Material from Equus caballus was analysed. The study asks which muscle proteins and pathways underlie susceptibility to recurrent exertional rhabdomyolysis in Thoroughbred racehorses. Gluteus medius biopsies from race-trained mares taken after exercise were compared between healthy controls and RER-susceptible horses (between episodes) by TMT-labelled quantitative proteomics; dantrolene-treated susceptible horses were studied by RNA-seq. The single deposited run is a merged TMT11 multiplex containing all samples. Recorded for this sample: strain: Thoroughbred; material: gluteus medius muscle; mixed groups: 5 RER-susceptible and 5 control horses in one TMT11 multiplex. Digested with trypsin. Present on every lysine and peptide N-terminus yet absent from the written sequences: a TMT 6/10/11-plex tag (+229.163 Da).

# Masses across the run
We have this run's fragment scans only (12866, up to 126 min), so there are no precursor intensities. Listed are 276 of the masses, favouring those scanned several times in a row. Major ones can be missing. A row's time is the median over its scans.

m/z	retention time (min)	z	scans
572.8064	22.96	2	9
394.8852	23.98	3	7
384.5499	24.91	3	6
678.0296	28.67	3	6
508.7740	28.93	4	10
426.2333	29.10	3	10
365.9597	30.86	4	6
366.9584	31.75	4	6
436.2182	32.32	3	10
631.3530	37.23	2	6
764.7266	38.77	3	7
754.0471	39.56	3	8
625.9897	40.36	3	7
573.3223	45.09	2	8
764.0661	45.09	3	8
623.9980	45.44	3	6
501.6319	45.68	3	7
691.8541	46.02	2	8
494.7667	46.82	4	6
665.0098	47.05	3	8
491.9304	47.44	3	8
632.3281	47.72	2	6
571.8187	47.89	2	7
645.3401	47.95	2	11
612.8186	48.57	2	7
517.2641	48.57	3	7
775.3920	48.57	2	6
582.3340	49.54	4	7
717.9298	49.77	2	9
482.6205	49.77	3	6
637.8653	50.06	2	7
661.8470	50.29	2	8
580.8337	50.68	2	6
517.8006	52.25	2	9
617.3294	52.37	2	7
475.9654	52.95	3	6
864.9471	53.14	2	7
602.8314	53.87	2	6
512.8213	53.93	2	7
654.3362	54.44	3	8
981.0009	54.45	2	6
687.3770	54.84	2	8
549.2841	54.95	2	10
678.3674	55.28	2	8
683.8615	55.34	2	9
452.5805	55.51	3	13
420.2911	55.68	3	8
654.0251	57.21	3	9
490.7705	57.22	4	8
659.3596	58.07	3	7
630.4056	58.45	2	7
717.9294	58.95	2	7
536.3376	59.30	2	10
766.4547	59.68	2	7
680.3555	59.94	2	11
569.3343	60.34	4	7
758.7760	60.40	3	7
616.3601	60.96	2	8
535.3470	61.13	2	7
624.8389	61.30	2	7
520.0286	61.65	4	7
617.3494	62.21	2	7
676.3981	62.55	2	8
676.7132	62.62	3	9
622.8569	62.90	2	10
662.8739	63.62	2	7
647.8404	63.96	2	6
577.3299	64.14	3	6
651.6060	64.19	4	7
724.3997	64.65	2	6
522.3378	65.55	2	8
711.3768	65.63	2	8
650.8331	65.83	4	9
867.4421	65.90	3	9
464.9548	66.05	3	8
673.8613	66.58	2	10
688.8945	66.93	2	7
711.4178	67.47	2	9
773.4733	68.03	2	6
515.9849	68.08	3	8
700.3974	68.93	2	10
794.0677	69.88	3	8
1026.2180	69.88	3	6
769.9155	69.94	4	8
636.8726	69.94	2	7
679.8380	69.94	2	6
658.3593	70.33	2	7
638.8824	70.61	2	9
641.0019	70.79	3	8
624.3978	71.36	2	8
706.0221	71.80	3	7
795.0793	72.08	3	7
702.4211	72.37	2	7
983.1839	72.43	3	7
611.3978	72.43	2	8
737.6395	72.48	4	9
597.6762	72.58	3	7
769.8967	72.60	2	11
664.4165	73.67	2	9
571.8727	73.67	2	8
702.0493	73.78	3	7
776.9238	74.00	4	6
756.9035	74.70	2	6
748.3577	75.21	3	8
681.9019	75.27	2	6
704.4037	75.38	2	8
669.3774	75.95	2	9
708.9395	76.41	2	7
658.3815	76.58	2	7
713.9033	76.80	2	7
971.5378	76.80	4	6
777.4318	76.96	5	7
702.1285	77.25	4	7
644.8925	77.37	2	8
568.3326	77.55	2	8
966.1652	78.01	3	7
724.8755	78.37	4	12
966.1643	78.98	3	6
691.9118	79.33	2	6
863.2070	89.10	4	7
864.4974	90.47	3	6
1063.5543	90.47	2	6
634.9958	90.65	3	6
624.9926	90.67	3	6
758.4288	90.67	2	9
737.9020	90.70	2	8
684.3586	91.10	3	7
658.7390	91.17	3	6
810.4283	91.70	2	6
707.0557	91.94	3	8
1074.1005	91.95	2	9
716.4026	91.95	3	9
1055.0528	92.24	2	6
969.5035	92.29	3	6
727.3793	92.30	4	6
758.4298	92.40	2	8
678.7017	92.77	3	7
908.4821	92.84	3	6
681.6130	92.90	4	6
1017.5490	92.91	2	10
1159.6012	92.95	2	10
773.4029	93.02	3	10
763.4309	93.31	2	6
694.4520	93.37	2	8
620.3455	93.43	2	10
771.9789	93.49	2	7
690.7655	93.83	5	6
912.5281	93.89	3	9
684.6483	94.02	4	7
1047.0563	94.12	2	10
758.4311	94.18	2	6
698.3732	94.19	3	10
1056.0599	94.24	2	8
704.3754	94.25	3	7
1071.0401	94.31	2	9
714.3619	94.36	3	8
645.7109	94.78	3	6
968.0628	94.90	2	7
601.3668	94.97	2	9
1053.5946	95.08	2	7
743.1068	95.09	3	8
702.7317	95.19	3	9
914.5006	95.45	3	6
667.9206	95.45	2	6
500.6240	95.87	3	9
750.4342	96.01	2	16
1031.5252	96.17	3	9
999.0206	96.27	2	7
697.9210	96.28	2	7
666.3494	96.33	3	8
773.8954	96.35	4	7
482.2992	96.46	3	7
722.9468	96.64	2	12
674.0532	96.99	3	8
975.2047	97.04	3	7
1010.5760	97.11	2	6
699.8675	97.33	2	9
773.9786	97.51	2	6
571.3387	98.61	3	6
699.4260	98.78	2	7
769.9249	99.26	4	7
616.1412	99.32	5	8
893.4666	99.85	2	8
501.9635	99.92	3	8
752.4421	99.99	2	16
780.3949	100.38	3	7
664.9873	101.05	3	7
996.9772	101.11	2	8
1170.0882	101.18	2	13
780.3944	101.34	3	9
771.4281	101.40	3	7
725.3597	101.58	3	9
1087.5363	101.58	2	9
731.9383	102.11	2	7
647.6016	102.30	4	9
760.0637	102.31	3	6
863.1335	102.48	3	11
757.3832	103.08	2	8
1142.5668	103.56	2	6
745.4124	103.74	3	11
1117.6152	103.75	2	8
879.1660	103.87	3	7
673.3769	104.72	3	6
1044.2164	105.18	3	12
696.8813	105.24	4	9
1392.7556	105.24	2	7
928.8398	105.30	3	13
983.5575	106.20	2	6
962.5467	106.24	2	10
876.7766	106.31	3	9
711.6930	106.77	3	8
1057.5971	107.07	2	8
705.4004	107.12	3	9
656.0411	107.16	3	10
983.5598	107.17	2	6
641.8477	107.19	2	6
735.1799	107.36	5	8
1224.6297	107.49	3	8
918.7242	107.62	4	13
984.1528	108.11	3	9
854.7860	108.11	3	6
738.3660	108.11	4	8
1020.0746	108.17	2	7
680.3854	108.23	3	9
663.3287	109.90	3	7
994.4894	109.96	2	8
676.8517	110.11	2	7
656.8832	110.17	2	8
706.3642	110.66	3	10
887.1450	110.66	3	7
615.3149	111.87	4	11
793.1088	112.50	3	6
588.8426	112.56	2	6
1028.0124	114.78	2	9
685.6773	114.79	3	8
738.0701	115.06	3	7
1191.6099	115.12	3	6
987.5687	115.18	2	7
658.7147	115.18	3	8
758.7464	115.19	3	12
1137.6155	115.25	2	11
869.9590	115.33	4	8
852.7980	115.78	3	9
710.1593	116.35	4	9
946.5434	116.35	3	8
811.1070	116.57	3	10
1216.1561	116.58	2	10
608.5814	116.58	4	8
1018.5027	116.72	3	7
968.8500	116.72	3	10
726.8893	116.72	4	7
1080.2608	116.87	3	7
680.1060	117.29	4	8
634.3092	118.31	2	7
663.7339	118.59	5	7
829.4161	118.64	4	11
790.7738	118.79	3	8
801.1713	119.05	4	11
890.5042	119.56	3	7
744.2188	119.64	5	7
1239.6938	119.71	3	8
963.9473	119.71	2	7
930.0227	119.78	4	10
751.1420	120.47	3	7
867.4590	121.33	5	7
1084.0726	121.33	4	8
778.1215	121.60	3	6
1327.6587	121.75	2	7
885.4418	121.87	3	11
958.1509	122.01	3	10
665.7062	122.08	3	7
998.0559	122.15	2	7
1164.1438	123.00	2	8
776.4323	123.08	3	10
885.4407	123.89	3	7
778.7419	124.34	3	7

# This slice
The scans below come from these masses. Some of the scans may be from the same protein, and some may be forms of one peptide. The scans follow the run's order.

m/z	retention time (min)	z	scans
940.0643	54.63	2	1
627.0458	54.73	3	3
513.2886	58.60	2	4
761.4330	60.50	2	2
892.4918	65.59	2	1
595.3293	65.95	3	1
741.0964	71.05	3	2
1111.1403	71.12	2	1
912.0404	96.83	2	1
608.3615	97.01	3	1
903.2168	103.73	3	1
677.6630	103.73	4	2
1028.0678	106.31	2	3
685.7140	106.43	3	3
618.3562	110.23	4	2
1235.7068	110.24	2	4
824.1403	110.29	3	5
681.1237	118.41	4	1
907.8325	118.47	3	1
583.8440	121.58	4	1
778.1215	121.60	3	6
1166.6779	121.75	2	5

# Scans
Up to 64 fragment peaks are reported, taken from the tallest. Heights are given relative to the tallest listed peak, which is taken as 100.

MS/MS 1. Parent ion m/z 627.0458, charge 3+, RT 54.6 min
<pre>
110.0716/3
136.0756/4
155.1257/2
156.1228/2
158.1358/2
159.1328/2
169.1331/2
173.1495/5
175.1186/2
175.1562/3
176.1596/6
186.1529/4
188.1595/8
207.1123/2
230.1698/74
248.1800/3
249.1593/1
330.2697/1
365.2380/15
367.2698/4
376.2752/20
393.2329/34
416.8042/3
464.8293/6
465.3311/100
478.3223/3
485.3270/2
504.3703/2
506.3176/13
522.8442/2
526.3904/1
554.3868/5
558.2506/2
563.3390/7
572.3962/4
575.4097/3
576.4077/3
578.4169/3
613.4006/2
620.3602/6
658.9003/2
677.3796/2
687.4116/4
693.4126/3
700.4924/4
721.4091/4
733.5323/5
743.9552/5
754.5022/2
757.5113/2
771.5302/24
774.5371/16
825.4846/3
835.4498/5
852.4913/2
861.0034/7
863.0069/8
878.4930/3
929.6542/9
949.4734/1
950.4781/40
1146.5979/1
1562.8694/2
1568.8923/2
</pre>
Match: YLGGTNDPVKK
Chance of being right: 99%
Alternative assignments: none found
From: Carboxylic ester hydrolase (LOC100051065, A0A3Q2LAR7)
What each peak is: 136.0756 (immonium Y), 230.1698 (whole tag), 365.2380 (a1), 367.2698 (y2²⁺), 376.2752 (y1), 393.2329 (b1), 416.8042 (y3²⁺), 465.3311 (y4²⁺), 478.3223 (a2), 506.3176 (b2), 522.8442 (y5²⁺), 554.3868 (internal PVK), 563.3390 (b3), 620.3602 (b4), 658.9003 (y8²⁺), 687.4116 (y9²⁺), 693.4126 (a5), 721.4091 (b5), 733.5323 (y2), 743.9552 (y10²⁺), 835.4498 (b6), 929.6542 (y4), 950.4781 (b7), 1146.5979 (b9)

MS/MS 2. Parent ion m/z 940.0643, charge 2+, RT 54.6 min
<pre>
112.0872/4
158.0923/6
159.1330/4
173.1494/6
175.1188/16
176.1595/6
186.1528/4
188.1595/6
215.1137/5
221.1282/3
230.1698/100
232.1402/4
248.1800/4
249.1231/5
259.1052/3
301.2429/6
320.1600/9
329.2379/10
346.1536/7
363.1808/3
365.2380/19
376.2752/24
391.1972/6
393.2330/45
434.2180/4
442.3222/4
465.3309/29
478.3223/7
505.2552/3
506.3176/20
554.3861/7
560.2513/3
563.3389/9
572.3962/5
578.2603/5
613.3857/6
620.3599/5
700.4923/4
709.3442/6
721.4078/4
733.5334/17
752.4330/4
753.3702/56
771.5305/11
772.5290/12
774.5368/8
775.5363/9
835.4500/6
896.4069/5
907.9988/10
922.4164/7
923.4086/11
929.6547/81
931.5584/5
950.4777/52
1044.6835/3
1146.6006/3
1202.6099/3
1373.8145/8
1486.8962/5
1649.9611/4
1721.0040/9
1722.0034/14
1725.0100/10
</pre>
Same neutral mass as scan 1, at another charge and at about the same time. Shared peaks include that scan's b4, b5, b6, b7, b9, y1, y2 and y4.
Match: YLGGTNDPVKK
Chance of being right: 99%
Alternative assignments: none found
From: Carboxylic ester hydrolase (LOC100051065, A0A3Q2LAR7)
What each peak is: 230.1698 (whole tag), 365.2380 (a1), 376.2752 (y1), 393.2330 (b1), 478.3223 (a2), 506.3176 (b2), 554.3861 (internal PVK), 563.3389 (b3), 620.3599 (b4), 721.4078 (b5), 733.5334 (y2), 752.4330 (b10²⁺), 835.4500 (b6), 929.6547 (y4), 931.5584 (precursor-NH3²⁺), 950.4777 (b7), 1044.6835 (y5), 1146.6006 (b9), 1373.8145 (y9), 1486.8962 (y10)

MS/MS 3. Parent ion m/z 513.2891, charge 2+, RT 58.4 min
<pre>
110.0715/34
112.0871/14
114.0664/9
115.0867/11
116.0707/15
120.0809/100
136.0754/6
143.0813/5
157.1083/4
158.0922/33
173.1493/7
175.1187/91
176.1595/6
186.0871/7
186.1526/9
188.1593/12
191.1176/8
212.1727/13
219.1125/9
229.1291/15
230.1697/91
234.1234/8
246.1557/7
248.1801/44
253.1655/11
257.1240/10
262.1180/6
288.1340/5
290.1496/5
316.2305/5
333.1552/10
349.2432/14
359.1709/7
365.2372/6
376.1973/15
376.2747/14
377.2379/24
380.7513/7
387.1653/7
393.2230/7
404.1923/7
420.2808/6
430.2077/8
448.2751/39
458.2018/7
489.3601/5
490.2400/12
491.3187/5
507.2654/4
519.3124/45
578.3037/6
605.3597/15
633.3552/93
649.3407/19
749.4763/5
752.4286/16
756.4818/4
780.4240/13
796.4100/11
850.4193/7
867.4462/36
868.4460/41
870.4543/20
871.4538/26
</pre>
Match: FAANFAR
Chance of being right: 99%
Alternative assignments: none found
From: Carboxylic ester hydrolase (LOC100051065, A0A3Q2LAR7)
What each peak is: 112.0871 (immonium R-NH3), 115.0867 (internal AA-CO), 120.0809 (immonium F), 143.0813 (internal AA), 157.1083 (y1-H2O), 158.0922 (y1-NH3), 175.1187 (y1), 186.0871 (internal AN), 191.1176 (internal FA-CO), 219.1125 (internal FA), 229.1291 (y2-NH3), 230.1697 (whole tag), 234.1234 (internal NF-CO), 246.1557 (y2), 257.1240 (internal AAN), 262.1180 (internal NF), 333.1552 (internal ANF), 349.2432 (a1), 376.1973 (y3-NH3), 377.2379 (b1), 393.2230 (y3), 404.1923 (internal AANF), 420.2808 (a2), 448.2751 (b2), 490.2400 (y4-NH3), 491.3187 (a3), 507.2654 (y4), 519.3124 (b3), 578.3037 (y5), 605.3597 (a4), 633.3552 (b4), 649.3407 (y6), 752.4286 (a5), 780.4240 (b5)

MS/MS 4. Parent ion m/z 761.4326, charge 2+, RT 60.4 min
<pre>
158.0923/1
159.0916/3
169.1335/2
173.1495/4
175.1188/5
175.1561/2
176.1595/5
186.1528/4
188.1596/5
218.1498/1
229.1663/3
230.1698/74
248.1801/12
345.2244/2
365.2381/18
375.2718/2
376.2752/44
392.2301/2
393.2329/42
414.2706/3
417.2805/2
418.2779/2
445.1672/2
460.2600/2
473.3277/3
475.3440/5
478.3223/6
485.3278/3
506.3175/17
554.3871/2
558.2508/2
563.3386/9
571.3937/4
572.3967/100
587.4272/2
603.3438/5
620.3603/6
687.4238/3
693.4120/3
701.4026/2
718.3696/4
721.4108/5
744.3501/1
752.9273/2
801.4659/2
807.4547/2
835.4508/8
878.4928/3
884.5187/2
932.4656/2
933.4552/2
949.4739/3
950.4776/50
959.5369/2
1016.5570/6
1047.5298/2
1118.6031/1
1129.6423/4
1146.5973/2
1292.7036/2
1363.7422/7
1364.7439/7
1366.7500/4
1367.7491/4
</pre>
Compared with scan 2, this peptide measures about 357.26 Da lighter. Recurring here: scan 2's b2, b3, b4, b5, b6, b7, b9 and y1. Shifted by that mass: that scan's y4 to 572.3967 (y3 here), y5 to 687.4238 (y4 here), y9 to 1016.5570 (y8 here), y10 to 1129.6423 (y9 here).
Match: YLGGTNDPVK
Chance of being right: 99%
Alternative assignments: none found
From: Carboxylic ester hydrolase (LOC100051065, A0A3Q2LAR7)
What each peak is: 230.1698 (whole tag), 365.2381 (a1), 376.2752 (y1), 392.2301 (y5-H2O²⁺), 393.2329 (b1), 475.3440 (y2), 478.3223 (a2), 506.3175 (b2), 554.3871 (y3-H2O), 563.3386 (b3), 572.3967 (y3), 620.3603 (b4), 687.4238 (y4), 693.4120 (a5), 721.4108 (b5), 752.9273 (precursor-NH3²⁺), 801.4659 (y5), 807.4547 (a6), 835.4508 (b6), 932.4656 (b7-H2O), 933.4552 (b7-NH3), 950.4776 (b7), 959.5369 (y7), 1016.5570 (y8), 1047.5298 (b8), 1118.6031 (a9), 1129.6423 (y9), 1146.5973 (b9)

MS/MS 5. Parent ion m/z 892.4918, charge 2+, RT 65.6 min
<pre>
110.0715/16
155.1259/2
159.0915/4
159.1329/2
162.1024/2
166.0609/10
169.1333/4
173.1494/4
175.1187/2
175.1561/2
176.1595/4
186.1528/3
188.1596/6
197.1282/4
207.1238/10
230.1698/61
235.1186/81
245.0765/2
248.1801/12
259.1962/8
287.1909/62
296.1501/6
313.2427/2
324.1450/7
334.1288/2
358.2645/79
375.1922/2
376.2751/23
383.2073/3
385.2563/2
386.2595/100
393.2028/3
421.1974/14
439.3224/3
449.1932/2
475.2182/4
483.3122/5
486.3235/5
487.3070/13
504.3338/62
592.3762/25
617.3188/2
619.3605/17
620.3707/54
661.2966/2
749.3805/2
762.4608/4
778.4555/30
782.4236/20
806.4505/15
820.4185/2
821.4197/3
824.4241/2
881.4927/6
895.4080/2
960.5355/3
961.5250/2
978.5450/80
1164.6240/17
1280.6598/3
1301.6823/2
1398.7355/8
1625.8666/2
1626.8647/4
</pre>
Match: GVPHWPVYDQK
Chance of being right: 99%
Alternative assignments: none found
From: Carboxylic ester hydrolase (LOC100051065, A0A3Q2LAR7)
What each peak is: 110.0715 (immonium H), 159.0915 (immonium W), 169.1333 (internal VP-CO), 197.1282 (internal VP), 207.1238 (internal PH-CO), 230.1698 (whole tag), 235.1186 (internal PH), 259.1962 (a1), 287.1909 (b1), 296.1501 (internal HW-CO), 324.1450 (internal HW), 358.2645 (a2), 376.2751 (y1), 383.2073 (internal WPV), 386.2595 (b2), 421.1974 (internal PHW), 475.2182 (internal PVYD), 483.3122 (b3), 486.3235 (y2-H2O), 487.3070 (y2-NH3), 504.3338 (y2), 592.3762 (a4), 617.3188 (internal PHWPV), 619.3605 (y3), 620.3707 (b4), 778.4555 (a5), 782.4236 (y4), 806.4505 (b5), 881.4927 (y5), 960.5355 (y6-H2O), 961.5250 (y6-NH3), 978.5450 (y6), 1164.6240 (y7), 1280.6598 (b9), 1301.6823 (y8), 1398.7355 (y9)

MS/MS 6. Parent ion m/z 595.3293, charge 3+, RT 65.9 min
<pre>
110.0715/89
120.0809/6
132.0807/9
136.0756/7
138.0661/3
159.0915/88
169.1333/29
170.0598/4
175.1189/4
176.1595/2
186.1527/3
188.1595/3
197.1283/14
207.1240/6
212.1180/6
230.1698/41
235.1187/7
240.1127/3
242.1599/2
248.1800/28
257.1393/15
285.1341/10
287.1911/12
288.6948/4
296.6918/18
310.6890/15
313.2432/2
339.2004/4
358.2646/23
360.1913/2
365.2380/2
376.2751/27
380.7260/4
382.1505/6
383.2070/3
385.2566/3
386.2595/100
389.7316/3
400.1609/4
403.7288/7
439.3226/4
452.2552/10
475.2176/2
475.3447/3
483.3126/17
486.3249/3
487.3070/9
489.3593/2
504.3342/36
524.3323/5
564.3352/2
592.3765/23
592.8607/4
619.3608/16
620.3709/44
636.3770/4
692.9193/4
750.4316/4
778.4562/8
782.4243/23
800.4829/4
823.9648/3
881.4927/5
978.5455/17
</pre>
Same neutral mass as scan 5, at another charge and at about the same time. Recurring here: that scan's b3, b4, y1, y2, y3, y4, y5 and y6.
Match: GVPHWPVYDQK
Chance of being right: 99%
Alternative assignments: none found
From: Carboxylic ester hydrolase (LOC100051065, A0A3Q2LAR7)
What each peak is: 110.0715 (immonium H), 136.0756 (immonium Y), 159.0915 (immonium W), 169.1333 (internal VP-CO), 197.1283 (internal VP), 207.1240 (internal PH-CO), 230.1698 (whole tag), 235.1187 (internal PH), 287.1911 (b1), 310.6890 (b4²⁺), 358.2646 (a2), 360.1913 (internal PVY), 376.2751 (y1), 383.2070 (internal WPV), 386.2595 (b2), 403.7288 (b5²⁺), 452.2552 (b6²⁺), 475.2176 (internal PVYD), 483.3126 (b3), 486.3249 (y2-H2O), 487.3070 (y2-NH3), 504.3342 (y2), 592.3765 (a4), 619.3608 (y3), 620.3709 (b4), 782.4243 (y4), 881.4927 (y5), 978.5455 (y6)

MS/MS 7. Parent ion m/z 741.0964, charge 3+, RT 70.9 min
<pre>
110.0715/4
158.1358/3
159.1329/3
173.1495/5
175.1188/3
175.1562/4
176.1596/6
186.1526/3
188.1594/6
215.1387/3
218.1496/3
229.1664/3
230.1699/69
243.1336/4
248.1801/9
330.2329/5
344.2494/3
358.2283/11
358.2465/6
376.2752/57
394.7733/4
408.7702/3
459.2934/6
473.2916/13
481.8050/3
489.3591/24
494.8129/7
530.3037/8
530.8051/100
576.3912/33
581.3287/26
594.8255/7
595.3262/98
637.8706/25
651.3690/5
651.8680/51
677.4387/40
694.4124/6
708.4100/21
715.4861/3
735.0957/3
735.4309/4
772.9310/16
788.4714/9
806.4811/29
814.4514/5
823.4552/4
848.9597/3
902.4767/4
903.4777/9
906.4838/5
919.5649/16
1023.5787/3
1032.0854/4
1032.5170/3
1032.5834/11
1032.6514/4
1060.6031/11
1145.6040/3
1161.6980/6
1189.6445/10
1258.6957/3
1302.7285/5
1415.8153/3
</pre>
Match: QKTEDELLETSLK
Chance of being right: 99%
Alternative assignments: none found
From: Carboxylic ester hydrolase (LOC100051065, A0A3Q2LAR7)
What each peak is: 215.1387 (internal EL-CO), 230.1699 (whole tag), 243.1336 (internal EL), 330.2329 (a1), 358.2283 (b1), 358.2465 (b2²⁺), 376.2752 (y1), 408.7702 (b3²⁺), 473.2916 (b4²⁺), 489.3591 (y2), 530.8051 (b5²⁺), 576.3912 (y3), 595.3262 (b6²⁺), 651.8680 (b7²⁺), 677.4387 (y4), 708.4100 (b8²⁺), 715.4861 (b2), 735.0957 (precursor-H2O³⁺), 735.4309 (precursor-NH3³⁺), 772.9310 (b9²⁺), 788.4714 (y5-H2O), 806.4811 (y5), 814.4514 (b10-H2O²⁺), 823.4552 (b10²⁺), 919.5649 (y6), 1032.6514 (y7), 1060.6031 (b5), 1161.6980 (y8), 1189.6445 (b6), 1302.7285 (b7), 1415.8153 (b8)

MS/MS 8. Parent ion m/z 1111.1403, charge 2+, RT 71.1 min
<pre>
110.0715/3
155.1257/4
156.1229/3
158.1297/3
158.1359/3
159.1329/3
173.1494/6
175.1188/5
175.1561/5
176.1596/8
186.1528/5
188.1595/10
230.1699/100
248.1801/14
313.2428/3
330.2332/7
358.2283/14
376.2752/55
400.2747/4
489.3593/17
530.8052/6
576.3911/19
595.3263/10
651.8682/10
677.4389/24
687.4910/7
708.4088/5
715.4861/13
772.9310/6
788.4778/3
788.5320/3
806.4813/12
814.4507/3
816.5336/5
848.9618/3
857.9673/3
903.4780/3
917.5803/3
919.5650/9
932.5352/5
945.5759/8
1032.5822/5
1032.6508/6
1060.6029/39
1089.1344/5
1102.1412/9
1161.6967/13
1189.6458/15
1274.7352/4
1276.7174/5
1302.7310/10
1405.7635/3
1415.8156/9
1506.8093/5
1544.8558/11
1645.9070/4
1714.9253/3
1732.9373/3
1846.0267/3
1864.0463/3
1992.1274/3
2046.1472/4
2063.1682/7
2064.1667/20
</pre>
Same neutral mass as scan 7, in a different charge state and at about the same time. The peaks in common include scan 7's y1, y2, y3, y4, y5, y6, y7 and y8.
Match: QKTEDELLETSLK
Chance of being right: 99%
Alternative assignments: none found
From: Carboxylic ester hydrolase (LOC100051065, A0A3Q2LAR7)
What each peak is: 230.1699 (whole tag), 330.2332 (a1), 358.2283 (b1), 376.2752 (y1), 489.3593 (y2), 576.3911 (y3), 595.3263 (b6²⁺), 651.8682 (b7²⁺), 677.4389 (y4), 687.4910 (a2), 708.4088 (b8²⁺), 715.4861 (b2), 772.9310 (b9²⁺), 788.4778 (y5-H2O), 788.5320 (a3), 806.4813 (y5), 814.4507 (b10-H2O²⁺), 816.5336 (b3), 857.9673 (b11-H2O²⁺), 917.5803 (a4), 919.5650 (y6), 932.5352 (y12²⁺), 945.5759 (b4), 1032.6508 (y7), 1060.6029 (b5), 1102.1412 (precursor-H2O²⁺), 1161.6967 (y8), 1189.6458 (b6), 1274.7352 (a7), 1276.7174 (y9), 1302.7310 (b7), 1405.7635 (y10), 1415.8156 (b8), 1506.8093 (y11), 1544.8558 (b9), 1645.9070 (b10), 1714.9253 (b11-H2O), 1732.9373 (b11), 1846.0267 (b12)

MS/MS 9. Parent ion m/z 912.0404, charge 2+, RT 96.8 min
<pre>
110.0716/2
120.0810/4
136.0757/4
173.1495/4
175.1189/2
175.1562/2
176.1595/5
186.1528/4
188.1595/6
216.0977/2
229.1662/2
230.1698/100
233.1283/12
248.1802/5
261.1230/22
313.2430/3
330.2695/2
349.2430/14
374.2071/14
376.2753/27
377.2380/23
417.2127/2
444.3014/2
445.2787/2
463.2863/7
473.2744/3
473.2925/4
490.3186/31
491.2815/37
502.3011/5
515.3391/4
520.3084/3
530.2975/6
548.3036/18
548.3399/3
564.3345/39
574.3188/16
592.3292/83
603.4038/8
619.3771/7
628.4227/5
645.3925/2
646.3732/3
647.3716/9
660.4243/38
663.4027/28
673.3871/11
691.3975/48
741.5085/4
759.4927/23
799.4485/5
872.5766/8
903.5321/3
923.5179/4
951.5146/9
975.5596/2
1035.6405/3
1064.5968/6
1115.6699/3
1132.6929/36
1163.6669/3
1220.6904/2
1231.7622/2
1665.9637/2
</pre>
Match: FNTVPYIVGINK
Chance of being right: 99%
Alternative assignments: none found
From: Carboxylic ester hydrolase (LOC100051065, A0A3Q2LAR7)
What each peak is: 120.0810 (immonium F), 136.0757 (immonium Y), 216.0977 (internal NT), 230.1698 (whole tag), 233.1283 (internal PY-CO), 261.1230 (internal PY), 349.2430 (a1), 374.2071 (internal PYI), 376.2753 (y1), 377.2380 (b1), 463.2863 (a2), 473.2744 (b2-H2O), 473.2925 (y2-NH3), 490.3186 (y2), 491.2815 (b2), 530.2975 (internal PYIVG), 564.3345 (a3), 574.3188 (b3-H2O), 592.3292 (b3), 603.4038 (y3), 660.4243 (y4), 663.4027 (a4), 673.3871 (b4-H2O), 691.3975 (b4), 759.4927 (y5), 872.5766 (y6), 903.5321 (precursor-NH3²⁺), 923.5179 (a6), 951.5146 (b6), 1035.6405 (y7), 1064.5968 (b7), 1115.6699 (y8-NH3), 1132.6929 (y8), 1163.6669 (b8), 1220.6904 (b9), 1231.7622 (y9)

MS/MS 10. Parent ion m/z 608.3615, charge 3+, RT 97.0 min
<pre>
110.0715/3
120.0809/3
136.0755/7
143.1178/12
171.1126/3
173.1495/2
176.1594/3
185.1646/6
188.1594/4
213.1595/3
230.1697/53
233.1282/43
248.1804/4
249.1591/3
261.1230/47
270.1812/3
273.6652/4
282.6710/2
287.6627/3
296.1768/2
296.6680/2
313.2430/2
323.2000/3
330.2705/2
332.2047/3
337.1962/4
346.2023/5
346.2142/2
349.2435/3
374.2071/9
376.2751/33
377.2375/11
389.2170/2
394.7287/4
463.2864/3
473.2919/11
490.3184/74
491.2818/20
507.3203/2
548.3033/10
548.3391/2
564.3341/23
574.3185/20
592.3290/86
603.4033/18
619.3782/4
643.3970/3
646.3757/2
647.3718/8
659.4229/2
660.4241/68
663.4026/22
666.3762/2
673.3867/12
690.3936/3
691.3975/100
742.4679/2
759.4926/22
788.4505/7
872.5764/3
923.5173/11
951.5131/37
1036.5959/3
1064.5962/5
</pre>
The same neutral mass as scan 9, at another charge and at about the same time. The peaks in common include scan 9's b6, b7, y1, y2, y3, y4, y5 and y6.
Match: FNTVPYIVGINK
Chance of being right: 99%
Alternative assignments: none found
From: Carboxylic ester hydrolase (LOC100051065, A0A3Q2LAR7)
What each peak is: 120.0809 (immonium F), 136.0755 (immonium Y), 143.1178 (internal GI-CO), 171.1126 (internal GI), 185.1646 (internal IV-CO), 213.1595 (internal IV), 230.1697 (whole tag), 233.1282 (internal PY-CO), 261.1230 (internal PY), 270.1812 (internal IVG), 349.2435 (a1), 374.2071 (internal PYI), 376.2751 (y1), 377.2375 (b1), 463.2864 (a2), 473.2919 (y2-NH3), 490.3184 (y2), 491.2818 (b2), 564.3341 (a3), 574.3185 (b3-H2O), 592.3290 (b3), 603.4033 (y3), 643.3970 (y4-NH3), 660.4241 (y4), 663.4026 (a4), 673.3867 (b4-H2O), 691.3975 (b4), 742.4679 (y5-NH3), 759.4926 (y5), 788.4505 (b5), 872.5764 (y6), 923.5173 (a6), 951.5131 (b6), 1036.5959 (a7), 1064.5962 (b7)

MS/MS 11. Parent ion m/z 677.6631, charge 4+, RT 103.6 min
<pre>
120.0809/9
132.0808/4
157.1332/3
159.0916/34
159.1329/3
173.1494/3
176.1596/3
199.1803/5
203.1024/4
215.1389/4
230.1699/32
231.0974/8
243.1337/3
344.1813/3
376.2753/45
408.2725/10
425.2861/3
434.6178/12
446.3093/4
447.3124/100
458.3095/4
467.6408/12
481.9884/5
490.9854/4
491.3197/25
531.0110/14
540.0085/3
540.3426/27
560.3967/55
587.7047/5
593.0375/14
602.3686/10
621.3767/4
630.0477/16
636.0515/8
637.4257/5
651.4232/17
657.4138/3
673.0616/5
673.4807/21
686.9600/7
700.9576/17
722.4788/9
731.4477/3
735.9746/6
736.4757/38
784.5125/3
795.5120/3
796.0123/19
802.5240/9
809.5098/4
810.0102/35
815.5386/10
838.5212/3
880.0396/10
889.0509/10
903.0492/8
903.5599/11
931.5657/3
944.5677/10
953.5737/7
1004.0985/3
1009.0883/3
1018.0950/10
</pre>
Match: LKDKEVAFWTELLAK
Chance of being right: 99%
Alternative assignments: none found
From: Carboxylic ester hydrolase (LOC100051065, A0A3Q2LAR7)
What each peak is: 120.0809 (immonium F), 159.0916 (immonium W), 203.1024 (internal TE-CO), 215.1389 (internal EL-CO), 230.1699 (whole tag), 231.0974 (internal TE), 243.1337 (internal EL), 344.1813 (internal TEL), 376.2753 (y1), 408.2725 (b3²⁺), 434.6178 (b5³⁺), 447.3124 (y2), 467.6408 (b6³⁺), 491.3197 (b7³⁺), 540.3426 (b8³⁺), 560.3967 (y3), 602.3686 (b9³⁺), 636.0515 (b10³⁺), 651.4232 (b5²⁺), 657.4138 (internal KEVA), 673.4807 (y4), 700.9576 (b6²⁺), 736.4757 (b7²⁺), 784.5125 (y5-H2O), 802.5240 (y5), 810.0102 (b8²⁺), 815.5386 (b3), 903.0492 (b9²⁺), 944.5677 (b10-H2O²⁺), 953.5737 (b10²⁺), 1009.0883 (b11-H2O²⁺), 1018.0950 (b11²⁺)

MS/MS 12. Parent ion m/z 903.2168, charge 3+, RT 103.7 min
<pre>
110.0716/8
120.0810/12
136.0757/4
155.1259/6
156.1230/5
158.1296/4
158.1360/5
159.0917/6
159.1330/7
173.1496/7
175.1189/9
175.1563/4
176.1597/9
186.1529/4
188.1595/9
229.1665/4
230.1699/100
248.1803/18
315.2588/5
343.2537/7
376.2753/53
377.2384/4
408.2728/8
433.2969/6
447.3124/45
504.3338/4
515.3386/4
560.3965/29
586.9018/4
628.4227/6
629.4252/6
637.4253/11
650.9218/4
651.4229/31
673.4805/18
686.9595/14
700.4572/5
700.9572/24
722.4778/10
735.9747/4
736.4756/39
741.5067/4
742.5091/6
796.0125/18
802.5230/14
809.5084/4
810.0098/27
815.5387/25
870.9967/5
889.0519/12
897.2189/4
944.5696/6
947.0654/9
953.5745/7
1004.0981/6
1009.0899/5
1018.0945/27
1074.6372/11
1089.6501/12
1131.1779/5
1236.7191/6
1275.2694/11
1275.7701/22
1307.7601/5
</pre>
Same neutral mass as scan 11, at another charge and at about the same time. The peaks in common include scan 11's b8²⁺, b10²⁺, b11²⁺, y1, y2, y3, y4 and y5.
Match: LKDKEVAFWTELLAK
Chance of being right: 99%
Alternative assignments: none found
From: Carboxylic ester hydrolase (LOC100051065, A0A3Q2LAR7)
What each peak is: 120.0810 (immonium F), 159.0917 (immonium W), 230.1699 (whole tag), 315.2588 (a1), 343.2537 (b1), 376.2753 (y1), 408.2728 (b3²⁺), 447.3124 (y2), 560.3965 (y3), 586.9018 (b4²⁺), 651.4229 (b5²⁺), 673.4805 (y4), 700.9572 (b6²⁺), 736.4756 (b7²⁺), 802.5230 (y5), 810.0098 (b8²⁺), 815.5387 (b3), 897.2189 (precursor-H2O³⁺), 944.5696 (b10-H2O²⁺), 947.0654 (y12²⁺), 953.5745 (b10²⁺), 1009.0899 (b11-H2O²⁺), 1018.0945 (b11²⁺), 1074.6372 (b12²⁺), 1089.6501 (y7), 1131.1779 (b13²⁺), 1236.7191 (y8), 1307.7601 (y9)

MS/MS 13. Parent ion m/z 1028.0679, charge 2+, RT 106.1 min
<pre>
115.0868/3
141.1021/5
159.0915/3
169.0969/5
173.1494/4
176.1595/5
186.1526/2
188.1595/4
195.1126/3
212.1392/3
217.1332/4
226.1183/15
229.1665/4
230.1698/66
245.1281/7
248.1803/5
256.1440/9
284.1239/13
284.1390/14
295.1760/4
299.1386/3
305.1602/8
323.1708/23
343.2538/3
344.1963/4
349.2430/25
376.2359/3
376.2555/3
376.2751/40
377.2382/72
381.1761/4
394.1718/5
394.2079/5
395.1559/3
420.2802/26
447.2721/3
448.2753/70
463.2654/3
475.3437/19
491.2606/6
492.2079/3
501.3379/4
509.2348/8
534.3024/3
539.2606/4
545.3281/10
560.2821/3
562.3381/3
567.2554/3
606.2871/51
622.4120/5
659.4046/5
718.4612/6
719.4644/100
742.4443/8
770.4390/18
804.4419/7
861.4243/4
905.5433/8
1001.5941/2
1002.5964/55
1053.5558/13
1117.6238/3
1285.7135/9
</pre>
Match: FAPPQPADPWPFVK
Chance of being right: 99%
Alternative assignments: none found
From: Carboxylic ester hydrolase (LOC100051065, A0A3Q2LAR7)
What each peak is: 141.1021 (internal AP-CO), 159.0915 (immonium W), 169.0969 (internal AP), 195.1126 (internal PP), 217.1332 (internal PF-CO), 226.1183 (internal PQ), 230.1698 (whole tag), 245.1281 (internal PF), 256.1440 (internal PW-CO), 284.1239 (internal PAD), 284.1390 (internal PW), 323.1708 (internal PPQ), 344.1963 (internal PFV), 349.2430 (a1), 376.2751 (y1), 377.2382 (b1), 381.1761 (internal PADP), 394.2079 (internal APPQ), 420.2802 (a2), 448.2753 (b2), 475.3437 (y2), 491.2606 (internal PPQPA), 509.2348 (internal PQPAD), 545.3281 (b3), 567.2554 (internal PADPW), 606.2871 (internal PPQPAD), 622.4120 (y3), 719.4644 (y4), 742.4443 (a5), 770.4390 (b5), 804.4419 (y12²⁺), 905.5433 (y5), 1002.5964 (y6), 1053.5558 (b8), 1117.6238 (y7), 1285.7135 (y9)

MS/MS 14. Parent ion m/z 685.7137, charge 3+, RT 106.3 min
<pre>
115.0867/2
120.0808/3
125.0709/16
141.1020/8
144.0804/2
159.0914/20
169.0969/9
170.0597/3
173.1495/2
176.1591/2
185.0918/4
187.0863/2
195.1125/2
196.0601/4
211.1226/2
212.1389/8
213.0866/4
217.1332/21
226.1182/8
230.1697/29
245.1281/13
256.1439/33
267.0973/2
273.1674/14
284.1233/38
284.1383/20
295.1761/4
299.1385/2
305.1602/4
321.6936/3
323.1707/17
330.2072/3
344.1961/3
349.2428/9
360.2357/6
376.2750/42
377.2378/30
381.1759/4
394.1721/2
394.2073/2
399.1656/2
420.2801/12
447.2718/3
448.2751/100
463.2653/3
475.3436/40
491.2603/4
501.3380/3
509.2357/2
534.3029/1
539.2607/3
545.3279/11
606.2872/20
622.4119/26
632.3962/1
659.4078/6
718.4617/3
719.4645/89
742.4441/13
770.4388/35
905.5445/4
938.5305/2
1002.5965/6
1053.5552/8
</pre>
The same neutral mass as scan 13, at another charge and at about the same time. Shared peaks include scan 13's b5, b8, y1, y2, y3, y4, y5 and y6.
Match: FAPPQPADPWPFVK
Chance of being right: 99%
Alternative assignments: none found
From: Carboxylic ester hydrolase (LOC100051065, A0A3Q2LAR7)
What each peak is: 120.0808 (immonium F), 141.1020 (internal AP-CO), 159.0914 (immonium W), 169.0969 (internal AP), 185.0918 (internal DP-CO), 195.1125 (internal PP), 213.0866 (internal DP), 217.1332 (internal PF-CO), 226.1182 (internal PQ), 230.1697 (whole tag), 245.1281 (internal PF), 256.1439 (internal PW-CO), 284.1233 (internal PAD), 284.1383 (internal PW), 323.1707 (internal PPQ), 344.1961 (internal PFV), 349.2428 (a1), 360.2357 (y4²⁺), 376.2750 (y1), 377.2378 (b1), 381.1759 (internal PADP), 394.2073 (internal APPQ), 399.1656 (internal DPW), 420.2801 (a2), 448.2751 (b2), 475.3436 (y2), 491.2603 (internal PPQPA), 509.2357 (internal PQPAD), 545.3279 (b3), 606.2872 (internal PPQPAD), 622.4119 (y3), 719.4645 (y4), 742.4441 (a5), 770.4388 (b5), 905.5445 (y5), 938.5305 (b7), 1002.5965 (y6), 1053.5552 (b8)

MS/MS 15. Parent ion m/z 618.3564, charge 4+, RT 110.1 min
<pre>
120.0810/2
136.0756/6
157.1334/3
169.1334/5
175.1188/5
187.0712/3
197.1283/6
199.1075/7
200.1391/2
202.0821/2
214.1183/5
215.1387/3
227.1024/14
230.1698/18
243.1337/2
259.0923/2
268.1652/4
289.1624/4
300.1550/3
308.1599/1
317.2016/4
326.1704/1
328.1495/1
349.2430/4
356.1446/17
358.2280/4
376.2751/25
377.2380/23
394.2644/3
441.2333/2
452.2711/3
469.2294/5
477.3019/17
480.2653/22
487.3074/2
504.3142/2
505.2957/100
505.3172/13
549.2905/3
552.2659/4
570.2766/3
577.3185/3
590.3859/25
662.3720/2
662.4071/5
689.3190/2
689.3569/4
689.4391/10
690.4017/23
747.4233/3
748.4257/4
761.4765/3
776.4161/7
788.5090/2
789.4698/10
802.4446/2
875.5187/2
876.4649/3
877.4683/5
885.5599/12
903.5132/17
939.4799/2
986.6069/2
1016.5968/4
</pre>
Match: SYPIVNIPEELTPVAIEK
Chance of being right: 99%
Alternative assignments: none found
From: Carboxylic ester hydrolase (LOC100051065, A0A3Q2LAR7)
What each peak is: 136.0756 (immonium Y), 230.1698 (whole tag), 268.1652 (internal PVA), 317.2016 (b1), 356.1446 (internal PEE), 376.2751 (y1), 441.2333 (internal ELTP), 452.2711 (a2), 469.2294 (internal IPEE), 480.2653 (b2), 487.3074 (y2-H2O), 505.3172 (y2), 570.2766 (internal PEELT), 577.3185 (b3), 662.4071 (a4), 689.4391 (y4), 690.4017 (b4), 761.4765 (a5), 788.5090 (y5), 789.4698 (b5), 875.5187 (a6), 885.5599 (y6), 903.5132 (b6), 986.6069 (y7), 1016.5968 (b7)
Apparently also in the isolation window: STMINYLLGLENTR, 3+, precursor 618.67. Ions: 175.1188 (y1), 549.2905 (b3), 662.3720 (b4), 689.3569 (y6), 776.4161 (b5), 802.4446 (y7), 939.4799 (b6)

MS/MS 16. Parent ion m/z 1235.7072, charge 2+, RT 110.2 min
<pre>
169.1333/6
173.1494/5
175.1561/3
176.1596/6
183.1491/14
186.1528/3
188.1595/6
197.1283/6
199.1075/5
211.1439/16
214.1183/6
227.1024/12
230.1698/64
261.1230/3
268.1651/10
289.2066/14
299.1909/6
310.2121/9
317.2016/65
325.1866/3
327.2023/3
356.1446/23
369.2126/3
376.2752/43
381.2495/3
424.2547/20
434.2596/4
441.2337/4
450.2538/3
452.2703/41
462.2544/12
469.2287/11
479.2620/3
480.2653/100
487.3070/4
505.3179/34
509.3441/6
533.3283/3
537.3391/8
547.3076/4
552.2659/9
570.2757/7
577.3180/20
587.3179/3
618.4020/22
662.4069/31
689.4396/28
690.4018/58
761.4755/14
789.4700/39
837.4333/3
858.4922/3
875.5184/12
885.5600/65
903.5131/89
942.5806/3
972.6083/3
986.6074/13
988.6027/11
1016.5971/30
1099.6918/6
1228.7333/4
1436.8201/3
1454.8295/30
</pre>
Same neutral mass as scan 15, in a different charge state and at about the same time. Shared peaks include scan 15's b5, b6, b7, y1, y2, y4, y6 and y7.
Match: SYPIVNIPEELTPVAIEK
Chance of being right: 99%
Alternative assignments: none found
From: Carboxylic ester hydrolase (LOC100051065, A0A3Q2LAR7)
What each peak is: 169.1333 (internal PV-CO), 183.1491 (internal PI-CO), 197.1283 (internal PV), 199.1075 (internal TP), 211.1439 (internal PI), 214.1183 (internal VN), 227.1024 (internal PE), 230.1698 (whole tag), 261.1230 (internal YP), 268.1651 (internal PVA), 289.2066 (a1), 310.2121 (internal PIV), 317.2016 (b1), 325.1866 (internal NIP), 327.2023 (internal IVN), 356.1446 (internal PEE), 369.2126 (internal TPVA), 376.2752 (y1), 381.2495 (internal PVAI), 424.2547 (internal PIVN), 441.2337 (internal ELTP), 452.2703 (a2), 462.2544 (b2-H2O), 469.2287 (internal IPEE), 480.2653 (b2), 487.3070 (y2-H2O), 505.3179 (y2), 537.3391 (internal PIVNI), 570.2757 (internal PEELT), 577.3180 (b3), 618.4020 (y3), 662.4069 (a4), 689.4396 (y4), 690.4018 (b4), 761.4755 (a5), 789.4700 (b5), 875.5184 (a6), 885.5600 (y6), 903.5131 (b6), 986.6074 (y7), 988.6027 (a7), 1016.5971 (b7), 1099.6918 (y8), 1228.7333 (y9), 1436.8201 (y11-H2O), 1454.8295 (y11)

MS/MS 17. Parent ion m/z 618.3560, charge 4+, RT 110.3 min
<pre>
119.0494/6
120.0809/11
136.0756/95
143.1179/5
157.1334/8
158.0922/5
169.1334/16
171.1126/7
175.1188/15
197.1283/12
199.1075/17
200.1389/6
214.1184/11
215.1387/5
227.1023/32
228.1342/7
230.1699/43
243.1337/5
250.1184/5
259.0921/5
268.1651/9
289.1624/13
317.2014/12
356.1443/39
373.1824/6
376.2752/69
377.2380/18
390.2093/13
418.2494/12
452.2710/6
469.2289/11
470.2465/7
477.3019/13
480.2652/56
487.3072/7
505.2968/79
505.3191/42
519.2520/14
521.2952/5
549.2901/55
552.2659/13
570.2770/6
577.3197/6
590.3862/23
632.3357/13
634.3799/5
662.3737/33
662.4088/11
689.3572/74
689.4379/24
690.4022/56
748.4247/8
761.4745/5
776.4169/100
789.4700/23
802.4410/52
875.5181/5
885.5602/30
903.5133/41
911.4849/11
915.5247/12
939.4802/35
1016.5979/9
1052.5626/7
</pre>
Same precursor as scan 15 and at about the same time. Shared peaks include scan 15's b4, b5, b6, b7, y1, y2, y4 and y6.
Match: SYPIVNIPEELTPVAIEK
Chance of being right: 99%
Alternative assignments: none found
From: Carboxylic ester hydrolase (LOC100051065, A0A3Q2LAR7)
What each peak is: 136.0756 (immonium Y), 230.1699 (whole tag), 268.1651 (internal PVA), 317.2014 (b1), 356.1443 (internal PEE), 376.2752 (y1), 452.2710 (a2), 469.2289 (internal IPEE), 480.2652 (b2), 487.3072 (y2-H2O), 505.3191 (y2), 570.2770 (internal PEELT), 577.3197 (b3), 662.4088 (a4), 689.4379 (y4), 690.4022 (b4), 761.4745 (a5), 789.4700 (b5), 875.5181 (a6), 885.5602 (y6), 903.5133 (b6), 1016.5979 (b7)
Apparently also in the isolation window: STMINYLLGLENTR, 3+, precursor 618.67. Ions: 175.1188 (y1), 390.2093 (y3), 418.2494 (b2), 519.2520 (y4), 549.2901 (b3), 632.3357 (y5), 662.3737 (b4), 689.3572 (y6), 776.4169 (b5), 802.4410 (y7), 915.5247 (y8), 939.4802 (b6), 1052.5626 (b7)

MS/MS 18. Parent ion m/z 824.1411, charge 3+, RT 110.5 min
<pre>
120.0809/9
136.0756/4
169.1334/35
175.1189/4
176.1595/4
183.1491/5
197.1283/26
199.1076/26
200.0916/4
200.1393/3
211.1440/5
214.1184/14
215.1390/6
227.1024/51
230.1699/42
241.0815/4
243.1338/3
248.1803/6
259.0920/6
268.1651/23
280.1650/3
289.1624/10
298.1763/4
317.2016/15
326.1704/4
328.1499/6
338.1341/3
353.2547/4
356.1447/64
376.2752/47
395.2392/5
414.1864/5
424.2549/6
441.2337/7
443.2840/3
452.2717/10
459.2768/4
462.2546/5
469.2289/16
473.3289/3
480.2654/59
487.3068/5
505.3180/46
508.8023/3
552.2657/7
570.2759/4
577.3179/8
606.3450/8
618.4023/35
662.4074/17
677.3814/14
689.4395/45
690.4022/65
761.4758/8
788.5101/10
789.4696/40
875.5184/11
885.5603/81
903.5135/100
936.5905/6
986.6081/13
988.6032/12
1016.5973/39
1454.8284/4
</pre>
The same neutral mass as scan 16, in a different charge state and at about the same time. Shared peaks include scan 16's b7, y1, y2, y3, y4, y6, y7 and y11.
Match: SYPIVNIPEELTPVAIEK
Chance of being right: 99%
Alternative assignments: none found
From: Carboxylic ester hydrolase (LOC100051065, A0A3Q2LAR7)
What each peak is: 136.0756 (immonium Y), 169.1334 (internal PV-CO), 183.1491 (internal PI-CO), 197.1283 (internal PV), 199.1076 (internal TP), 211.1440 (internal PI), 214.1184 (internal VN), 215.1390 (internal LT), 227.1024 (internal PE), 230.1699 (whole tag), 241.0815 (internal EE-H2O), 243.1338 (internal EL), 259.0920 (internal EE), 268.1651 (internal PVA), 280.1650 (internal TPV-H2O), 298.1763 (internal TPV), 317.2016 (b1), 338.1341 (internal PEE-H2O), 356.1447 (internal PEE), 376.2752 (y1), 424.2549 (internal PIVN), 441.2337 (internal ELTP), 443.2840 (y6²⁺), 452.2717 (a2), 462.2546 (b2-H2O), 469.2289 (internal IPEE), 480.2654 (b2), 487.3068 (y2-H2O), 505.3180 (y2), 570.2759 (internal PEELT), 577.3179 (b3), 618.4023 (y3), 662.4074 (a4), 689.4395 (y4), 690.4022 (b4), 761.4758 (a5), 788.5101 (y5), 789.4696 (b5), 875.5184 (a6), 885.5603 (y6), 903.5135 (b6), 986.6081 (y7), 988.6032 (a7), 1016.5973 (b7), 1454.8284 (y11)

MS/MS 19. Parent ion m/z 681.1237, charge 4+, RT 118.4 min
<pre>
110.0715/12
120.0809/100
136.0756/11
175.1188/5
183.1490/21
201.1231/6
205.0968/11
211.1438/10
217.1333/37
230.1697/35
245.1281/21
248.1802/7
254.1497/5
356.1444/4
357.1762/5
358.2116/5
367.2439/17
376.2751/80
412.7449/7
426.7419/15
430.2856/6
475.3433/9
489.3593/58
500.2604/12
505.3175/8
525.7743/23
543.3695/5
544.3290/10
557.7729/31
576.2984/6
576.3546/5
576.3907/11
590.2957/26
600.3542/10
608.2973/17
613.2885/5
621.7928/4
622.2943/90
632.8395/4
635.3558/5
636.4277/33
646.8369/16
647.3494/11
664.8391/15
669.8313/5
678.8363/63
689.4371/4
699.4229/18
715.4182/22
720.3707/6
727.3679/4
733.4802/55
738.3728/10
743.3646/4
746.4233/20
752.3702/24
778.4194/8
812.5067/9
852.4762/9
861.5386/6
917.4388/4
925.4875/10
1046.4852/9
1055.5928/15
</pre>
Match: TVIGDHM[Oxidation]DELFPLFGAPFLK
Chance of being right: 99%
Alternative assignments: none found
From: Carboxylic ester hydrolase (LOC100051065, A0A3Q2LAR7)
What each peak is: 110.0715 (immonium H), 120.0809 (immonium F), 183.1490 (internal PL-CO), 205.0968 (internal FG), 211.1438 (internal PL), 217.1333 (internal FP-CO), 230.1697 (whole tag), 245.1281 (internal FP), 358.2116 (internal LFP), 367.2439 (y4²⁺), 376.2751 (y1), 426.7419 (b6²⁺), 430.2856 (b2), 489.3593 (y2), 500.2604 (b7²⁺), 543.3695 (b3), 557.7729 (b8²⁺), 613.2885 (b9-H2O²⁺), 622.2943 (b9²⁺), 636.4277 (y3), 669.8313 (b10-H2O²⁺), 678.8363 (b10²⁺), 715.4182 (b5), 733.4802 (y4), 743.3646 (b11-H2O²⁺), 752.3702 (b11²⁺), 852.4762 (b6), 861.5386 (y6)

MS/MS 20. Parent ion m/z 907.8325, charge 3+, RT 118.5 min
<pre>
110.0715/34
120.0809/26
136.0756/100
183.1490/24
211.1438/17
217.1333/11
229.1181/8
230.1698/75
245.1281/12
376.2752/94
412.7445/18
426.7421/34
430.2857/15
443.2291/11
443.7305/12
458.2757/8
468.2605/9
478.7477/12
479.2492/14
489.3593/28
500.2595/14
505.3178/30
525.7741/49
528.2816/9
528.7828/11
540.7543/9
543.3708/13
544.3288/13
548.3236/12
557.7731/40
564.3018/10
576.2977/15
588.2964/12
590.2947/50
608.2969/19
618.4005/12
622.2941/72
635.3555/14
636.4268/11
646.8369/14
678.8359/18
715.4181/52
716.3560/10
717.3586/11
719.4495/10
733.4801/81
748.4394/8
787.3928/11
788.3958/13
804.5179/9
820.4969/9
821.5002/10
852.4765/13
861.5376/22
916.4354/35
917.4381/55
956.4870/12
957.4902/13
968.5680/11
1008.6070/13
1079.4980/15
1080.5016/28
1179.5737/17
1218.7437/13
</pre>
The same neutral mass as scan 19, in a different charge state and at about the same time. Recurring here: scan 19's b8²⁺, b9²⁺, b10²⁺, y1, y2, y3, y4 and y6.
Match: TVIGDHM[Oxidation]DELFPLFGAPFLK
Chance of being right: 90%
Alternative assignments: none found
From: Carboxylic ester hydrolase (LOC100051065, A0A3Q2LAR7)
What each peak is: 110.0715 (immonium H), 120.0809 (immonium F), 183.1490 (internal PL-CO), 211.1438 (internal PL), 217.1333 (internal FP-CO), 230.1698 (whole tag), 245.1281 (internal FP), 376.2752 (y1), 426.7421 (b6²⁺), 430.2857 (b2), 489.3593 (y2), 500.2595 (b7²⁺), 543.3708 (b3), 557.7731 (b8²⁺), 622.2941 (b9²⁺), 636.4268 (y3), 678.8359 (b10²⁺), 715.4181 (b5), 733.4801 (y4), 804.5179 (y5), 852.4765 (b6), 861.5376 (y6), 1008.6070 (y7), 1218.7437 (y9)
Apparently also in the isolation window: WGDAGAEYVVESTGVFTTLEK, 3+, precursor 906.47. Ions: 505.3178 (y2), 588.2964 (b3), 618.4005 (y3), 716.3560 (b5), 719.4495 (y4), 787.3928 (b6), 820.4969 (y5), 916.4354 (b7), 1079.4980 (b8)

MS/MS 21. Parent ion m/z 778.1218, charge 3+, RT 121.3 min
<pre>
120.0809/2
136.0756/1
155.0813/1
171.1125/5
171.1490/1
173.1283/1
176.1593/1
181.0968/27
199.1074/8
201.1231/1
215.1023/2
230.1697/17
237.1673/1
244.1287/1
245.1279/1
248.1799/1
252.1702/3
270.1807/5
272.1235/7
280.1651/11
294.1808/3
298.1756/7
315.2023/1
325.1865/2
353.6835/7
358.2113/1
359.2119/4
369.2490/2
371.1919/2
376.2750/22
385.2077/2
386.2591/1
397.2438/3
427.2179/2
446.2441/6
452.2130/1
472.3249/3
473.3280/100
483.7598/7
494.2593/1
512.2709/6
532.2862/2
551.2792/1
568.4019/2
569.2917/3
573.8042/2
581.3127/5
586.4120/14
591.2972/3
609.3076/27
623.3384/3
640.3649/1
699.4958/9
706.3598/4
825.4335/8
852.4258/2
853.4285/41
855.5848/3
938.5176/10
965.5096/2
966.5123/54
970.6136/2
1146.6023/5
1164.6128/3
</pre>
Match: ESYPFLPTVVDGVLLPK
Chance of being right: 99%
Alternative assignments: none found
From: Carboxylic ester hydrolase (LOC100051065, A0A3Q2LAR7)
What each peak is: 120.0809 (immonium F), 136.0756 (immonium Y), 171.1125 (internal PT-CO), 173.1283 (internal TV-CO), 181.0968 (internal PT-H2O), 199.1074 (internal PT), 201.1231 (internal TV), 215.1023 (internal VD), 230.1697 (whole tag), 237.1673 (y2²⁺), 245.1279 (internal PF), 270.1807 (internal GVL), 272.1235 (internal VDG), 280.1651 (internal PTV-H2O), 298.1756 (internal PTV), 358.2113 (internal PFL), 359.2119 (b1), 371.1919 (internal VVDG), 376.2750 (y1), 385.2077 (internal DGVL), 397.2438 (internal PTVV), 446.2441 (b2), 473.3280 (y2), 512.2709 (internal PTVVD), 568.4019 (y3-H2O), 569.2917 (internal PTVVDG), 581.3127 (a3), 586.4120 (y3), 591.2972 (b3-H2O), 609.3076 (b3), 699.4958 (y4), 706.3598 (b4), 825.4335 (a5), 853.4285 (b5), 855.5848 (y6), 938.5176 (a6), 966.5123 (b6), 970.6136 (y7), 1146.6023 (b8-H2O), 1164.6128 (b8)

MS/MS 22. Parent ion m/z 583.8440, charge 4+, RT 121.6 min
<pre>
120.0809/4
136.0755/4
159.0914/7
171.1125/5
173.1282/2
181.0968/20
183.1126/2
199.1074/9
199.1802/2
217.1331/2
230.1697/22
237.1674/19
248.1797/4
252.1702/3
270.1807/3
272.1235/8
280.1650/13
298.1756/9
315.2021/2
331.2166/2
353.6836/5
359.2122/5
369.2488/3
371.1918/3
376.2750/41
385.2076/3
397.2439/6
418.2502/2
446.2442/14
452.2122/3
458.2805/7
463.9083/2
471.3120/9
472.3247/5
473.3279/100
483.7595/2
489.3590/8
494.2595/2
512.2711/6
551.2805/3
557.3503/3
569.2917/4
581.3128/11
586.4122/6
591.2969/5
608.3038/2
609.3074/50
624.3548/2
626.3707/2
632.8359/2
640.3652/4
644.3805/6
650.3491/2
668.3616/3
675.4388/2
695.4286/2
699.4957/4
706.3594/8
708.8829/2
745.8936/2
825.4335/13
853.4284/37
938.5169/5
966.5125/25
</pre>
Same neutral mass as scan 21, in a different charge state and at about the same time. Shared peaks include scan 21's b4, b5, b6, y1, y2, y2²⁺, y3 and y4.
Match: ESYPFLPTVVDGVLLPK
Chance of being right: 99%
Alternative assignments: none found
From: Carboxylic ester hydrolase (LOC100051065, A0A3Q2LAR7)
What each peak is: 120.0809 (immonium F), 136.0755 (immonium Y), 171.1125 (internal PT-CO), 181.0968 (internal PT-H2O), 199.1074 (internal PT), 230.1697 (whole tag), 237.1674 (y2²⁺), 270.1807 (internal GVL), 272.1235 (internal VDG), 280.1650 (internal PTV-H2O), 298.1756 (internal PTV), 331.2166 (a1), 359.2122 (b1), 371.1918 (internal VVDG), 376.2750 (y1), 385.2076 (internal DGVL), 397.2439 (internal PTVV), 418.2502 (a2), 446.2442 (b2), 473.3279 (y2), 512.2711 (internal PTVVD), 569.2917 (internal PTVVDG), 581.3128 (a3), 586.4122 (y3), 591.2969 (b3-H2O), 609.3074 (b3), 699.4957 (y4), 706.3594 (b4), 825.4335 (a5), 853.4284 (b5), 938.5169 (a6), 966.5125 (b6)

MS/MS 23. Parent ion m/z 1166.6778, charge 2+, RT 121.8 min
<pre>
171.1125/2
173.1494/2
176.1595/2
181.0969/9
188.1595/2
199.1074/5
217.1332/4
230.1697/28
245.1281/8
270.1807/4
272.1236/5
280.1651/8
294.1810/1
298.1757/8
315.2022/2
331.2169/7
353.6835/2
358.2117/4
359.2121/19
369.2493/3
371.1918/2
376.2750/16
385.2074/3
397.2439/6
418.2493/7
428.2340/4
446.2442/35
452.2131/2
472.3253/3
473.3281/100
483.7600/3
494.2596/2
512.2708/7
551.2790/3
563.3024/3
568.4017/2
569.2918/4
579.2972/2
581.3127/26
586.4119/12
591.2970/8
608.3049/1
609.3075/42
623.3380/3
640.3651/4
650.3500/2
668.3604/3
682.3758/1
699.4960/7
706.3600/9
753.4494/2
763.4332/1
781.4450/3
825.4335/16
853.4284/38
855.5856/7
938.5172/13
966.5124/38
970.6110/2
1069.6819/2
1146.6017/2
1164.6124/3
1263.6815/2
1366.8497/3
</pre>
Same neutral mass as scan 21, at another charge and at about the same time. Recurring here: that scan's b6, b8, y1, y2, y3, y4, y6 and y7.
Match: ESYPFLPTVVDGVLLPK
Chance of being right: 99%
Alternative assignments: none found
From: Carboxylic ester hydrolase (LOC100051065, A0A3Q2LAR7)
What each peak is: 171.1125 (internal PT-CO), 181.0969 (internal PT-H2O), 199.1074 (internal PT), 217.1332 (internal PF-CO), 230.1697 (whole tag), 245.1281 (internal PF), 270.1807 (internal GVL), 272.1236 (internal VDG), 280.1651 (internal PTV-H2O), 298.1757 (internal PTV), 331.2169 (a1), 358.2117 (internal PFL), 359.2121 (b1), 371.1918 (internal VVDG), 376.2750 (y1), 385.2074 (internal DGVL), 397.2439 (internal PTVV), 418.2493 (a2), 428.2340 (b2-H2O), 446.2442 (b2), 473.3281 (y2), 512.2708 (internal PTVVD), 568.4017 (y3-H2O), 569.2918 (internal PTVVDG), 581.3127 (a3), 586.4119 (y3), 591.2970 (b3-H2O), 609.3075 (b3), 699.4960 (y4), 706.3600 (b4), 825.4335 (a5), 853.4284 (b5), 855.5856 (y6), 938.5172 (a6), 966.5124 (b6), 970.6110 (y7), 1069.6819 (y8), 1146.6017 (b8-H2O), 1164.6124 (b8), 1263.6815 (b9), 1366.8497 (y11)

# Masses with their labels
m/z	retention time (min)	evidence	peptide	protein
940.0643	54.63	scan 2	YLGGTNDPVKK	Carboxylic ester hydrolase (A0A3Q2LAR7)
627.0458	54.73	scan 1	YLGGTNDPVKK	Carboxylic ester hydrolase (A0A3Q2LAR7)
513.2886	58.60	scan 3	FAANFAR	Carboxylic ester hydrolase (A0A3Q2LAR7)
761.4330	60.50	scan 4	YLGGTNDPVK	Carboxylic ester hydrolase (A0A3Q2LAR7)
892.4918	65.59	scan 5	GVPHWPVYDQK	Carboxylic ester hydrolase (A0A3Q2LAR7)
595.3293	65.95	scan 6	GVPHWPVYDQK	Carboxylic ester hydrolase (A0A3Q2LAR7)
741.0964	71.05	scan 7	QKTEDELLETSLK	Carboxylic ester hydrolase (A0A3Q2LAR7)
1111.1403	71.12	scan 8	QKTEDELLETSLK	Carboxylic ester hydrolase (A0A3Q2LAR7)
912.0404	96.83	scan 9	FNTVPYIVGINK	Carboxylic ester hydrolase (A0A3Q2LAR7)
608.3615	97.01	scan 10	FNTVPYIVGINK	Carboxylic ester hydrolase (A0A3Q2LAR7)
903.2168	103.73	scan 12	LKDKEVAFWTELLAK	Carboxylic ester hydrolase (A0A3Q2LAR7)
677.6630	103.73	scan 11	LKDKEVAFWTELLAK	Carboxylic ester hydrolase (A0A3Q2LAR7)
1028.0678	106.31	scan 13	FAPPQPADPWPFVK	Carboxylic ester hydrolase (A0A3Q2LAR7)
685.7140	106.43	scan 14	FAPPQPADPWPFVK	Carboxylic ester hydrolase (A0A3Q2LAR7)
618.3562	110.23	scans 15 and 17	SYPIVNIPEELTPVAIEK	Carboxylic ester hydrolase (A0A3Q2LAR7)
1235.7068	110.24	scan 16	SYPIVNIPEELTPVAIEK	Carboxylic ester hydrolase (A0A3Q2LAR7)
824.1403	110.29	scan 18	SYPIVNIPEELTPVAIEK	Carboxylic ester hydrolase (A0A3Q2LAR7)
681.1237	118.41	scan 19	TVIGDHM[Oxidation]DELFPLFGAPFLK	Carboxylic ester hydrolase (A0A3Q2LAR7)
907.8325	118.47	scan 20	TVIGDHM[Oxidation]DELFPLFGAPFLK	Carboxylic ester hydrolase (A0A3Q2LAR7)
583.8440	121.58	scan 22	ESYPFLPTVVDGVLLPK	Carboxylic ester hydrolase (A0A3Q2LAR7)
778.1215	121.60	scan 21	ESYPFLPTVVDGVLLPK	Carboxylic ester hydrolase (A0A3Q2LAR7)
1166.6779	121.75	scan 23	ESYPFLPTVVDGVLLPK	Carboxylic ester hydrolase (A0A3Q2LAR7)

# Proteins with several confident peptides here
- Scans 1, 2, 3, 4, 5, 6, 7, 8, 9, 10, 11, 12, 13, 14, 15, 16, 17, 18, 19, 20, 21, 22 and 23: 11 peptides of Carboxylic ester hydrolase (LOC100051065, A0A3Q2LAR7). These scans cover residues 65-78, 287-299, 313-329, 340-351, 383-411, 461-480, 497-503, 511-521 and 537-551 of its 565 residues.